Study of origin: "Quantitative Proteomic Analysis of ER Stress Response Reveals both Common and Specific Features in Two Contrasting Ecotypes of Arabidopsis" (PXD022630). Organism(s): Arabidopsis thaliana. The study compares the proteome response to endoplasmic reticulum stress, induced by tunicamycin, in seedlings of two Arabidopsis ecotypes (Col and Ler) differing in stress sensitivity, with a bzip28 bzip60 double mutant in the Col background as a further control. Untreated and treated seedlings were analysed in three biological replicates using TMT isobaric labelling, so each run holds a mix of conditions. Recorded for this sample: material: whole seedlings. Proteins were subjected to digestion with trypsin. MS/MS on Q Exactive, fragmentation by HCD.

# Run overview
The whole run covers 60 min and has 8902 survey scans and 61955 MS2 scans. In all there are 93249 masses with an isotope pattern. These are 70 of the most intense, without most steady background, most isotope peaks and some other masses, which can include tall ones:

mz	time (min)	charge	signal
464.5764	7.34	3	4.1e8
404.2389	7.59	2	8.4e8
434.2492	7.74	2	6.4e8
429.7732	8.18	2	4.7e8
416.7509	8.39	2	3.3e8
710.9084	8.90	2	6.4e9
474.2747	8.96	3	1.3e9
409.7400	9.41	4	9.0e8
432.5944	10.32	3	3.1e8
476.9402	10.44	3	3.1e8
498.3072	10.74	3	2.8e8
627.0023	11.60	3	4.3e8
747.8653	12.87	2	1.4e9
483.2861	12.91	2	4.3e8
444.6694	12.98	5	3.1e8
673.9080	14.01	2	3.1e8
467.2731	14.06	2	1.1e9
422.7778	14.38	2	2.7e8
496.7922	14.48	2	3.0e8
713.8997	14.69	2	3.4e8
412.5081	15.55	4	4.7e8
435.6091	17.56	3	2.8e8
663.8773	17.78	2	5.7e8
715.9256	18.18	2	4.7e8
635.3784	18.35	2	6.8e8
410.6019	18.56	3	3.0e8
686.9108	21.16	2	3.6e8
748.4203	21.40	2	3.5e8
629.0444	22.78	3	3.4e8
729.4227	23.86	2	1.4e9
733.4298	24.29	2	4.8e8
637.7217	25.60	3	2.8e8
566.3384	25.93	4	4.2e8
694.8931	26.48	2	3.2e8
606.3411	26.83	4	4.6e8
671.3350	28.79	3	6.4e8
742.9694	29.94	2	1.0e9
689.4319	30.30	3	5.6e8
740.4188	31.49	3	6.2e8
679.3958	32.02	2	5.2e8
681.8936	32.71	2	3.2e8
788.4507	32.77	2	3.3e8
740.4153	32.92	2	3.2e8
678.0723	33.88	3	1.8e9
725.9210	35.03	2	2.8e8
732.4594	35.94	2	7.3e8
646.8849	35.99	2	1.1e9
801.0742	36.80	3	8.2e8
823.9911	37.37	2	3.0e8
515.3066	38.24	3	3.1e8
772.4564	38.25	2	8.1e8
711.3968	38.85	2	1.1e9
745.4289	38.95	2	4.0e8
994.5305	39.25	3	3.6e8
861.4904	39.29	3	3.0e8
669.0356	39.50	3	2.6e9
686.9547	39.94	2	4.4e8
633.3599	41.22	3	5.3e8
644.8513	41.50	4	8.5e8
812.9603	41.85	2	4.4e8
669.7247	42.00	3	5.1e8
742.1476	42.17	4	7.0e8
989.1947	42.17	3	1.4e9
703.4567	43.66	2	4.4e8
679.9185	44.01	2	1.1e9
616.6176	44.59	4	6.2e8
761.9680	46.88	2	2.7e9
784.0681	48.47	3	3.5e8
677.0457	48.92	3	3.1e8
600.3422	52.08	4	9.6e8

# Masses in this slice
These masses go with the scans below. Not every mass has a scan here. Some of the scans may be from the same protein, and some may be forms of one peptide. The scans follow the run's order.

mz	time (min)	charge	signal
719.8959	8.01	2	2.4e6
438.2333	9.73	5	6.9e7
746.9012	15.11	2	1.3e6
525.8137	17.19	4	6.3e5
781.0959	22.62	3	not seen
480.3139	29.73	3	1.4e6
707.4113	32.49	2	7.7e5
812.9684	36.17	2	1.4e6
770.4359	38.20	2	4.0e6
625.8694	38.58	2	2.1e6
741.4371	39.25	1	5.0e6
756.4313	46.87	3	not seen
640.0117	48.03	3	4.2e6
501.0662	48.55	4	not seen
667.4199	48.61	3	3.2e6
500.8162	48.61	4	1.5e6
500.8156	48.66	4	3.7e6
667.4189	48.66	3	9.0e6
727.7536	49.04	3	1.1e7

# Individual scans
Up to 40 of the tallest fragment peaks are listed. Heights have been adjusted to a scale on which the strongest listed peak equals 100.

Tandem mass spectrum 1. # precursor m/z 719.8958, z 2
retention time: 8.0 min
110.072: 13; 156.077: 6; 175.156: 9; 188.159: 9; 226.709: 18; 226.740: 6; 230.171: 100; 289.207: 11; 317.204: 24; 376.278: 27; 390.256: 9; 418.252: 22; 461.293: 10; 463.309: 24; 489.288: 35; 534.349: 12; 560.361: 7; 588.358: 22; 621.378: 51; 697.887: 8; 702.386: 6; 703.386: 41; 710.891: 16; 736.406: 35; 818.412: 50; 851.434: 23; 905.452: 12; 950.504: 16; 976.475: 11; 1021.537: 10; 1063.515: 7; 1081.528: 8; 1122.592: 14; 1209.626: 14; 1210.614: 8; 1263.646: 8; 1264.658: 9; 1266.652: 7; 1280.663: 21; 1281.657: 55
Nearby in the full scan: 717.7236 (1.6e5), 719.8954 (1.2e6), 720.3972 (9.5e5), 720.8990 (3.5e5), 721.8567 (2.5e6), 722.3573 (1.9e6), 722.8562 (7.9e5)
Explained peaks: 230.171 -> intact tag, 621.378 -> y4, 818.412 -> b6, 703.386 -> b5, 736.406 -> y5, 489.288 -> b3, 376.278 -> y1, 463.309 -> y2, 317.204 -> b1, 851.434 -> y6, 418.252 -> b2, 588.358 -> b4, 710.891 -> prec-H2O(2+), 950.504 -> y7, 1122.592 -> y9, 905.452 -> b7, 534.349 -> y3, 289.207 -> a1, 976.475 -> b8, 461.293 -> a3, 1021.537 -> y8, 390.256 -> a2, 560.361 -> a4, 1063.515 -> b9
Best candidate: [TMT6plex]-STAVDDSASK[TMT6plex] - 90%

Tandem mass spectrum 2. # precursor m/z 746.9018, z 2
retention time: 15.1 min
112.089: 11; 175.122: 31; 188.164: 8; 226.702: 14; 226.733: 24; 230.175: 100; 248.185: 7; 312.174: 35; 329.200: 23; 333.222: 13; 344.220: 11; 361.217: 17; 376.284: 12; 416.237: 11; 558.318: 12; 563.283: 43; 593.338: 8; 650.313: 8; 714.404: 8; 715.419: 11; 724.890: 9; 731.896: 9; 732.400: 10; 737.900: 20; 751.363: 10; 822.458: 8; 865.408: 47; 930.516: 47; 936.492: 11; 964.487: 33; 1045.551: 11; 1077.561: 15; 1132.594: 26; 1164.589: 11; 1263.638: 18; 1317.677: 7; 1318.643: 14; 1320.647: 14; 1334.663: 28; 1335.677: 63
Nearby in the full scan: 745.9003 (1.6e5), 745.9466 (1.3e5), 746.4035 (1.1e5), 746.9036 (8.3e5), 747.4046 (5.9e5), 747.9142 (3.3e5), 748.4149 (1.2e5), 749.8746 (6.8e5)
Explained peaks: 230.175 -> intact tag, 930.516 -> y9, 865.408 -> b6, 563.283 -> b3, 312.174 -> y3-NH3, 964.487 -> b7, 175.122 -> y1, 1132.594 -> y11, 329.200 -> y3, 737.900 -> prec-H2O(2+), 361.217 -> b1, 1077.561 -> b8, 333.222 -> a1, 1045.551 -> y10, 1164.589 -> b9, 416.237 -> y4, 112.089 -> Imm-R-NH3, 936.492 -> a7, 751.363 -> b5, 650.313 -> b4
Best candidate: [TMT6plex]-MSDSTNVLSPGR - 99%

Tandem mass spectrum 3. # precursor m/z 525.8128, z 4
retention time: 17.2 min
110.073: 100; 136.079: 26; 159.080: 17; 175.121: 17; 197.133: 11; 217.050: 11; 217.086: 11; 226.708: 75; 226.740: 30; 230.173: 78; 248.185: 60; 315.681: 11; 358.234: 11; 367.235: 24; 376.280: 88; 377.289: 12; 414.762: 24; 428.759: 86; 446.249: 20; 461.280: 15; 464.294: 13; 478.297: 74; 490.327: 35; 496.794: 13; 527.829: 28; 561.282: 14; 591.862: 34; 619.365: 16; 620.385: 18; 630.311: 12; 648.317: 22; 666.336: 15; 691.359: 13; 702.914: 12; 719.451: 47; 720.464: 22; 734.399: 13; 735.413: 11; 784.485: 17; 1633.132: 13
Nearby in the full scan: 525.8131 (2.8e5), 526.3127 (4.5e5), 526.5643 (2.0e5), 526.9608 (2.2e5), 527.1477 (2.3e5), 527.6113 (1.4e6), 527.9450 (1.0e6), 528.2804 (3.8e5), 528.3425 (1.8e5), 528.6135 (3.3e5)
Explained peaks: 110.073 -> Imm-H, 376.280 -> y1, 428.759 -> b6(2+), 230.173 -> intact tag, 478.297 -> b7(2+), 719.451 -> b5, 490.327 -> y2, 591.862 -> b9(2+), 527.829 -> b8(2+), 367.235 -> b1, 720.464 -> b5 13C, 620.385 -> b4, 619.365 -> y3, 734.399 -> y4, 464.294 -> b2, 377.289 -> y1 13C, 735.413 -> y4 13C
Best candidate: [TMT6plex]-HPGVVHVVQALDENK[TMT6plex] - 99%

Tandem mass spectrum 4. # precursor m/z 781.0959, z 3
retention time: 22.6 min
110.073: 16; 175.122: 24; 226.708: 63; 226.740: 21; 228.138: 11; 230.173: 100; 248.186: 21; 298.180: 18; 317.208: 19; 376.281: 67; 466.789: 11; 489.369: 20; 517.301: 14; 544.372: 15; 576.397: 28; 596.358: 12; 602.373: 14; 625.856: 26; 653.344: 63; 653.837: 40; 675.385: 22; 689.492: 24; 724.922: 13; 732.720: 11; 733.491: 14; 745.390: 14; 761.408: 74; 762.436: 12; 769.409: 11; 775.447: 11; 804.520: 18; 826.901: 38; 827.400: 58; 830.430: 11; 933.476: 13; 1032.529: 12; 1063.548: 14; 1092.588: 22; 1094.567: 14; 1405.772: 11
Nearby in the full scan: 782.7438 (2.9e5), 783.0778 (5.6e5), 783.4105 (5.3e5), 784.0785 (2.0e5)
Explained peaks: 230.173 -> intact tag, 376.281 -> y1, 653.344 -> b7(2+), 827.400 -> b10(2+) 13C, 653.837 -> b7(2+) 13C, 826.901 -> b10(2+), 576.397 -> y3, 689.492 -> y4, 489.369 -> y2, 317.208 -> b1, 804.520 -> y5, 466.789 -> b4(2+), 769.409 -> b9(2+)
Best candidate: [TMT6plex]-SK[TMT6plex]EEEEDTMDLSIK[TMT6plex] - 99%

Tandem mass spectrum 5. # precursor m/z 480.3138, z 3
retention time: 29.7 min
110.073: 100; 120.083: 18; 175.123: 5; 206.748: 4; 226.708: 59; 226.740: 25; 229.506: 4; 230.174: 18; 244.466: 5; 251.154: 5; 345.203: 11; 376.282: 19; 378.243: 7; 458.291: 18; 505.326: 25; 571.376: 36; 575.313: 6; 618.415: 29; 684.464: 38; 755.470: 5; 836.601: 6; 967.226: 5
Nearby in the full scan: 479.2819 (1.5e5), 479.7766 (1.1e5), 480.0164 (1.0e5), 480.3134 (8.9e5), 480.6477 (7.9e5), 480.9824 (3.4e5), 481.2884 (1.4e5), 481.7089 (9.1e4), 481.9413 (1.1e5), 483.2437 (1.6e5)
Explained peaks: 110.073 -> Imm-H, 684.464 -> b4, 571.376 -> b3, 618.415 -> y3, 505.326 -> y2, 376.282 -> y1, 458.291 -> b2, 230.174 -> intact tag, 345.203 -> b1, 378.243 -> y4(2+), 251.154 -> internal LH, 755.470 -> y4
Best candidate: [TMT6plex]-DILLHLEK[TMT6plex] - 99%

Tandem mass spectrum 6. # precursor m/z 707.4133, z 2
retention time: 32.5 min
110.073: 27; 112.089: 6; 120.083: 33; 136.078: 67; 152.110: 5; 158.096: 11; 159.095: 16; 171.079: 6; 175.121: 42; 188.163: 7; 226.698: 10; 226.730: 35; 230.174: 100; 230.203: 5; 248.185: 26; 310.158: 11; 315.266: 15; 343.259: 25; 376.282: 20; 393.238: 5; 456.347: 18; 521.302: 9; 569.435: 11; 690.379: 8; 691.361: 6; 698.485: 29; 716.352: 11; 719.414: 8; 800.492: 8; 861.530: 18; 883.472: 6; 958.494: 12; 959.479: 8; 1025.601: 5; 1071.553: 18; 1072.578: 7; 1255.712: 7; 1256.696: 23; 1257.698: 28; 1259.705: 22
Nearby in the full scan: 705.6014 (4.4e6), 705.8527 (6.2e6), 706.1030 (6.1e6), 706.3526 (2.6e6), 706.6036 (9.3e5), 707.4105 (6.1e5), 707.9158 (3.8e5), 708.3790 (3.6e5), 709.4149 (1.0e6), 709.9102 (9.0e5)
Explained peaks: 230.174 -> intact tag, 136.078 -> Imm-Y, 175.121 -> y1, 698.485 -> b4, 343.259 -> b1, 861.530 -> b5, 456.347 -> b2, 1071.553 -> y8, 315.266 -> a1, 958.494 -> y7, 158.096 -> y1-NH3, 569.435 -> b3, 716.352 -> y5, 112.089 -> Imm-R-NH3
Best candidate: [TMT6plex]-LLLEYYQSR - 99%

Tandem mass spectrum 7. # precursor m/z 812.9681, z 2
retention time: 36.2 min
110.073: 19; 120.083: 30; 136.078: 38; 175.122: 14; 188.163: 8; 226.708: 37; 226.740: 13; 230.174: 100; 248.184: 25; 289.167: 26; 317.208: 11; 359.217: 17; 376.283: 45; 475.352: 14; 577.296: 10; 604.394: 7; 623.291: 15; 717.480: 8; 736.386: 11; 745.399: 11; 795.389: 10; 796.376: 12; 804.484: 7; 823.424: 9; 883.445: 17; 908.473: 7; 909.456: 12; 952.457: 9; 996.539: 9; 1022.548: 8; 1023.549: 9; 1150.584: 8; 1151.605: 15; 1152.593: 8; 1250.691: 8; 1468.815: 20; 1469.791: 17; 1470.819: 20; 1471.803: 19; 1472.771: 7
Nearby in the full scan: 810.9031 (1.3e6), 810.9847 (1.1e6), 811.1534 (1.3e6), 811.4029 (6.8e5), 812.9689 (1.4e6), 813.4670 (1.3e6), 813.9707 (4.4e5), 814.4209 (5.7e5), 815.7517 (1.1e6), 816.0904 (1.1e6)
Explained peaks: 230.174 -> intact tag, 376.283 -> y1, 475.352 -> y2, 317.208 -> b1, 577.296 -> b3, 795.389 -> b5, 717.480 -> y4, 1150.584 -> b8, 908.473 -> b6, 604.394 -> y3
Best candidate: [TMT6plex]-SMEMSLLEVK[TMT6plex] - 99%

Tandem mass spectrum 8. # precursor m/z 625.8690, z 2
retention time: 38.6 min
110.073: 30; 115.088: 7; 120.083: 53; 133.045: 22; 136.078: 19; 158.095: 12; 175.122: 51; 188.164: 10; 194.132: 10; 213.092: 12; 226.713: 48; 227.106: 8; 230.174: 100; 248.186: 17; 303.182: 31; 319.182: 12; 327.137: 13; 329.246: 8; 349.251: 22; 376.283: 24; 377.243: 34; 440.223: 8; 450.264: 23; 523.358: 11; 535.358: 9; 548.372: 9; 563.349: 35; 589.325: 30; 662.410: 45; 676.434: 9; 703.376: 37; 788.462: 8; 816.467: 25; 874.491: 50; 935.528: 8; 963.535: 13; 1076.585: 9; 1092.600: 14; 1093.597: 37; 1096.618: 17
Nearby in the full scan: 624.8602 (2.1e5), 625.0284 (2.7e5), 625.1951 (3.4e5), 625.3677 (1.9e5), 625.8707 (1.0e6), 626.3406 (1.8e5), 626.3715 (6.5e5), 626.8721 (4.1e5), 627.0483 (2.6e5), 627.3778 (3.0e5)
Explained peaks: 230.174 -> intact tag, 120.083 -> Imm-F, 175.122 -> y1, 874.491 -> y7, 662.410 -> y5, 703.376 -> b4, 377.243 -> b1, 589.325 -> b3, 816.467 -> b5, 349.251 -> a1, 327.137 -> internal PDN, 963.535 -> b6, 213.092 -> internal PD, 158.095 -> y1-NH3, 548.372 -> y4, 1076.585 -> b7, 788.462 -> a5, 935.528 -> a6, 440.223 -> internal PDNL
Best candidate: [TMT6plex]-FPDNLFLR - 95%

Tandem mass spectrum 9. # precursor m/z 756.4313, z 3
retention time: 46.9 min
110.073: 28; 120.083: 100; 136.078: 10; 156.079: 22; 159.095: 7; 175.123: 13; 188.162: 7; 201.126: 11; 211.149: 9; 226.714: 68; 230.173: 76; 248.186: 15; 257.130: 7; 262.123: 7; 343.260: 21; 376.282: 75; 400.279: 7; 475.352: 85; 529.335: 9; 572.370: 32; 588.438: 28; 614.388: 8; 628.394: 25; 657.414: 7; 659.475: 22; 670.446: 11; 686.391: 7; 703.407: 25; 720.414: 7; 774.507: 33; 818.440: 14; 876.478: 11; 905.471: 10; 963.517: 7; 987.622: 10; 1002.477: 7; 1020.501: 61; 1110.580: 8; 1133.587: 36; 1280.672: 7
Explained peaks: 120.083 -> Imm-F, 475.352 -> y2, 230.173 -> intact tag, 376.282 -> y1, 1020.501 -> b7, 1133.587 -> b8, 774.507 -> y5, 572.370 -> b3, 588.438 -> y3, 703.407 -> b4, 659.475 -> y4, 343.260 -> b1, 818.440 -> b5, 987.622 -> y8, 905.471 -> b6, 1280.672 -> b9, 686.391 -> b4-NH3, 262.123 -> internal FGG
Best candidate: [TMT6plex]-LTQMN[Deamidated]SDLFGGVDAIVK[TMT6plex] - 99%

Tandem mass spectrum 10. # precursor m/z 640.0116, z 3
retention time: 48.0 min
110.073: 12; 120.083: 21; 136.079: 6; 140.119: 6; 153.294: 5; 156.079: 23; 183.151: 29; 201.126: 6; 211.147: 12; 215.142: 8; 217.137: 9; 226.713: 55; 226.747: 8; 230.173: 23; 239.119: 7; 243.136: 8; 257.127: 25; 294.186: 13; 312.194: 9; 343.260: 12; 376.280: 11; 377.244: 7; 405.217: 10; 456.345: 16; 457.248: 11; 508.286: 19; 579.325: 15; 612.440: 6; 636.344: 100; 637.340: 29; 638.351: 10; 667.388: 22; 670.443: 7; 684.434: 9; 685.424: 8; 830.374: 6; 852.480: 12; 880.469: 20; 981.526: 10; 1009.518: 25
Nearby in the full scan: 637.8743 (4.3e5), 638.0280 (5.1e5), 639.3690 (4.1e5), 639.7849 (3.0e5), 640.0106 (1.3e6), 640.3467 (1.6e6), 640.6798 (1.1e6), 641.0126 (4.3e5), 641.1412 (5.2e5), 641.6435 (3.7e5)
Explained peaks: 636.344 -> b4, 183.151 -> internal PI-CO, 637.340 -> b4 13C, 257.127 -> y2, 1009.518 -> b7, 156.079 -> y1, 230.173 -> intact tag, 667.388 -> y6, 120.083 -> Imm-F, 880.469 -> b6, 508.286 -> b2, 579.325 -> b3, 294.186 -> internal PIT-H2O, 110.073 -> Imm-H, 211.147 -> internal PI, 852.480 -> a6, 457.248 -> y4, 981.526 -> a7, 638.351 -> b4 13C2, 312.194 -> internal PIT, 243.136 -> internal EI, 215.142 -> internal IT, 377.244 -> b1, 239.119 -> y2-H2O, 201.126 -> internal TV
Best candidate: [TMT6plex]-FMAGPFEIEPITVTH - 99%

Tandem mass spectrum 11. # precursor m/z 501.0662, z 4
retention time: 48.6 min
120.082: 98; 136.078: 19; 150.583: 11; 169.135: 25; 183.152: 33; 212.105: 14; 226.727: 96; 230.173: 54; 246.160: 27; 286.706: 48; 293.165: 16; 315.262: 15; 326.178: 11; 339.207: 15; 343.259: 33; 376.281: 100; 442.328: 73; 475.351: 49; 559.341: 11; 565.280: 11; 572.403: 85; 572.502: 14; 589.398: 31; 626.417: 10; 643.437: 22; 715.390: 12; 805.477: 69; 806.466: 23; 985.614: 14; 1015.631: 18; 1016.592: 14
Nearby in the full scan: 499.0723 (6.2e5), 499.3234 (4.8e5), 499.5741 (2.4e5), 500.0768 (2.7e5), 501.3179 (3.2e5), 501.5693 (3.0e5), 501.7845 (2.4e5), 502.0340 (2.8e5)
Explained peaks: 376.281 -> y1, 120.082 -> Imm-F, 572.403 -> y3, 442.328 -> b2, 805.477 -> b5, 230.173 -> intact tag, 475.351 -> y2, 286.706 -> y3(2+), 343.259 -> b1, 589.398 -> b3, 806.466 -> b5 13C, 643.437 -> y4, 339.207 -> internal PIQ, 315.262 -> a1, 326.178 -> internal DPI, 626.417 -> y4-NH3
Best candidate: [TMT6plex]-LVFTDPIQTLAPVK[TMT6plex] at M+1 - 85%; [TMT6plex]-LVFTDPIQ[Deamidated]TLAPVK[TMT6plex] - 10%
A deamidated peptide is hard to tell from a heavier isotope of the unmodified one.

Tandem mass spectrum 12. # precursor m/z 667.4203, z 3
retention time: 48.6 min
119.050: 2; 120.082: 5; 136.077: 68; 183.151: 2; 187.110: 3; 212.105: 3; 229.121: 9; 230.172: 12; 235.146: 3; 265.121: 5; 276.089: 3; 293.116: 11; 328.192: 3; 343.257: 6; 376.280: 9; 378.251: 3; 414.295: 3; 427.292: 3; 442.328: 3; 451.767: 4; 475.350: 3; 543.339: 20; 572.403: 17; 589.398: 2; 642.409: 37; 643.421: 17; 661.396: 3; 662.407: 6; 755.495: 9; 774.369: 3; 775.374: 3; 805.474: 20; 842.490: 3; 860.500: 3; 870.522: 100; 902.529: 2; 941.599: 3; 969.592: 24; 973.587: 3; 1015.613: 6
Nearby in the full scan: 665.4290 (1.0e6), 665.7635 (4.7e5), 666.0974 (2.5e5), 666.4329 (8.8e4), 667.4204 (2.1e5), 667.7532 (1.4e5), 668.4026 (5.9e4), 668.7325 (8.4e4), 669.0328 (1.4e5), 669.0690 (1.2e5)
Explained peaks: 805.474 -> b5, 572.403 -> y3, 230.172 -> intact tag, 376.280 -> y1, 1015.613 -> b7, 343.257 -> b1, 120.082 -> Imm-F, 442.328 -> b2, 475.350 -> y2, 902.529 -> b6, 589.398 -> b3
Best candidate: [TMT6plex]-LVFTDPIQTLAPVK[TMT6plex] - 99%

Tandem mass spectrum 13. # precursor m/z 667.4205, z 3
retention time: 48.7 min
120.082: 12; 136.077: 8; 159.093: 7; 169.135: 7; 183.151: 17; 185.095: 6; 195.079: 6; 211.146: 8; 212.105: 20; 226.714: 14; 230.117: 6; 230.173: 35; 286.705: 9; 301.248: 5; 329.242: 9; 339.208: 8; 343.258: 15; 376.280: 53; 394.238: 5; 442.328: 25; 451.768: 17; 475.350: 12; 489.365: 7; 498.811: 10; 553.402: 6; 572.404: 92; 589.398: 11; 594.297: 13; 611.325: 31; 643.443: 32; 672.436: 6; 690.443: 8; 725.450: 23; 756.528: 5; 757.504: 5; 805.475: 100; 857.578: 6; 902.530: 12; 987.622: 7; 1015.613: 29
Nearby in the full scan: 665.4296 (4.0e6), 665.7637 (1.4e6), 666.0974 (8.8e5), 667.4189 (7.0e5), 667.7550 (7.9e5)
The same precursor as scan 12 and at about the same time. The peaks in common include that scan's b2, b3, b5, b6, b7, y1, y2 and y3.
Explained peaks: 805.475 -> b5, 572.404 -> y3, 376.280 -> y1, 230.173 -> intact tag, 643.443 -> y4, 1015.613 -> b7, 442.328 -> b2, 212.105 -> internal QT-H2O, 183.151 -> internal PI-CO, 343.258 -> b1, 475.350 -> y2, 120.082 -> Imm-F, 902.530 -> b6, 589.398 -> b3, 286.705 -> y3(2+), 690.443 -> b4, 211.146 -> internal PI, 339.208 -> internal PIQ, 987.622 -> a7, 857.578 -> y6, 672.436 -> b4-H2O, 230.117 -> internal QT, 756.528 -> y5
Best candidate: [TMT6plex]-LVFTDPIQTLAPVK[TMT6plex] - 99%

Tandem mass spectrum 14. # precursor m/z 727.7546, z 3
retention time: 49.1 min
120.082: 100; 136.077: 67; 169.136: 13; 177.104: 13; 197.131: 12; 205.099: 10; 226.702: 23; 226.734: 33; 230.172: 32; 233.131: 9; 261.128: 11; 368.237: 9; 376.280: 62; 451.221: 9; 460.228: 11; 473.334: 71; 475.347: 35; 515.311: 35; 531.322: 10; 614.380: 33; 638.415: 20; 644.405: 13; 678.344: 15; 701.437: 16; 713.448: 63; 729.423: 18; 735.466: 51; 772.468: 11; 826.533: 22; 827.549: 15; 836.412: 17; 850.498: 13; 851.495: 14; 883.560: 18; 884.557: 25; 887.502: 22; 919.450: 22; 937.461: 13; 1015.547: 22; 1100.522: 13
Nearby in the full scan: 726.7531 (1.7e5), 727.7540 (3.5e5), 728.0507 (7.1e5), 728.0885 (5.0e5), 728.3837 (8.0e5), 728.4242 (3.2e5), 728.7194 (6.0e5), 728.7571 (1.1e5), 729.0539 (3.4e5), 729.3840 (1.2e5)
Explained peaks: 120.082 -> Imm-F, 136.077 -> Imm-Y, 713.448 -> b5, 376.280 -> y1, 735.466 -> y4, 475.347 -> y2, 515.311 -> b3, 614.380 -> b4, 230.172 -> intact tag, 826.533 -> b6, 638.415 -> y3, 883.560 -> b7, 827.549 -> b6 13C, 177.104 -> internal GF-CO, 850.498 -> y5, 261.128 -> internal PY, 205.099 -> internal GF, 368.237 -> y4(2+), 233.131 -> internal PY-CO
Best candidate: [TMT6plex]-LGDVVLGFDSVDPYVK[TMT6plex] - 99%
Likely co-fragmented peptide: [TMT6plex]-FDADSATYFLDSFPK[TMT6plex]/3 at m/z 728.05, with 473.334 -> y2, 678.344 -> b4, 836.412 -> b6, 937.461 -> b7, 1100.522 -> b8

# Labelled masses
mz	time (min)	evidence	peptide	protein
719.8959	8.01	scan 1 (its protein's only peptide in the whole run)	[TMT6plex]-STAVDDSASK[TMT6plex]	hypothetical protein (A0A178UH81) (rests on one peptide)
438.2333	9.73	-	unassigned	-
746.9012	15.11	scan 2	[TMT6plex]-MSDSTNVLSPGR	RNJ
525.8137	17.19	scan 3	[TMT6plex]-HPGVVHVVQALDENK[TMT6plex]	SCYL2B (or a close relative)
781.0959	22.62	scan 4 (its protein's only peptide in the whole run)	[TMT6plex]-SK[TMT6plex]EEEEDTMDLSIK[TMT6plex]	At1g24800 (rests on one peptide)
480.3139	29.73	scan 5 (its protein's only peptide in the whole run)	[TMT6plex]-DILLHLEK[TMT6plex]	TAF12B (rests on one peptide)
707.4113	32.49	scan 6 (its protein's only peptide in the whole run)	[TMT6plex]-LLLEYYQSR	ANU10 (rests on one peptide)
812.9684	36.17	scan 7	[TMT6plex]-SMEMSLLEVK[TMT6plex]	SCYL2B (or a close relative)
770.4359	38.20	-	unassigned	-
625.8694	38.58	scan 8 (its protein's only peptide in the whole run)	[TMT6plex]-FPDNLFLR	FOX1 (rests on one peptide)
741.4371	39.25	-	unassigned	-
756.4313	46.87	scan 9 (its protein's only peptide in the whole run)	[TMT6plex]-LTQMN[Deamidated]SDLFGGVDAIVK[TMT6plex]	At1g62020 (rests on one peptide)
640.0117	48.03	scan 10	[TMT6plex]-FMAGPFEIEPITVTH	RNJ
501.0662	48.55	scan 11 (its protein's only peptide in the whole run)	[TMT6plex]-LVFTDPIQTLAPVK[TMT6plex] at M+1	TBCC domain-containing protein 1 (A0A178VHF8) (rests on one peptide)
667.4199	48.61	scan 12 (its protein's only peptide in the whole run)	[TMT6plex]-LVFTDPIQTLAPVK[TMT6plex]	TBCC domain-containing protein 1 (A0A178VHF8) (rests on one peptide)
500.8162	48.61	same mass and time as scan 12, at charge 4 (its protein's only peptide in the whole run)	[TMT6plex]-LVFTDPIQTLAPVK[TMT6plex]	TBCC domain-containing protein 1 (A0A178VHF8) (rests on one peptide)
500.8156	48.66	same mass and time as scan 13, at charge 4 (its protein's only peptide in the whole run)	[TMT6plex]-LVFTDPIQTLAPVK[TMT6plex]	TBCC domain-containing protein 1 (A0A178VHF8) (rests on one peptide)
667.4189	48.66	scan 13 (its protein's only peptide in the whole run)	[TMT6plex]-LVFTDPIQTLAPVK[TMT6plex]	TBCC domain-containing protein 1 (A0A178VHF8) (rests on one peptide)
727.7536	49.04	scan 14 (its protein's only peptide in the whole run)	[TMT6plex]-LGDVVLGFDSVDPYVK[TMT6plex]	hypothetical protein (A0A7G2EMF1) (rests on one peptide)

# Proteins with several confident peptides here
- Scans 2 and 10: 2 peptides of Ribonuclease J (RNJ, Q84W56). These scans cover residues 231-245 and 297-308 of its 911 residues.
- Scans 3 and 7: 2 peptides of SCY1-like protein 2 B (SCYL2B, Q9C9H8). These scans cover residues 116-130 and 163-172 of its 909 residues. Each could also come from a close relative.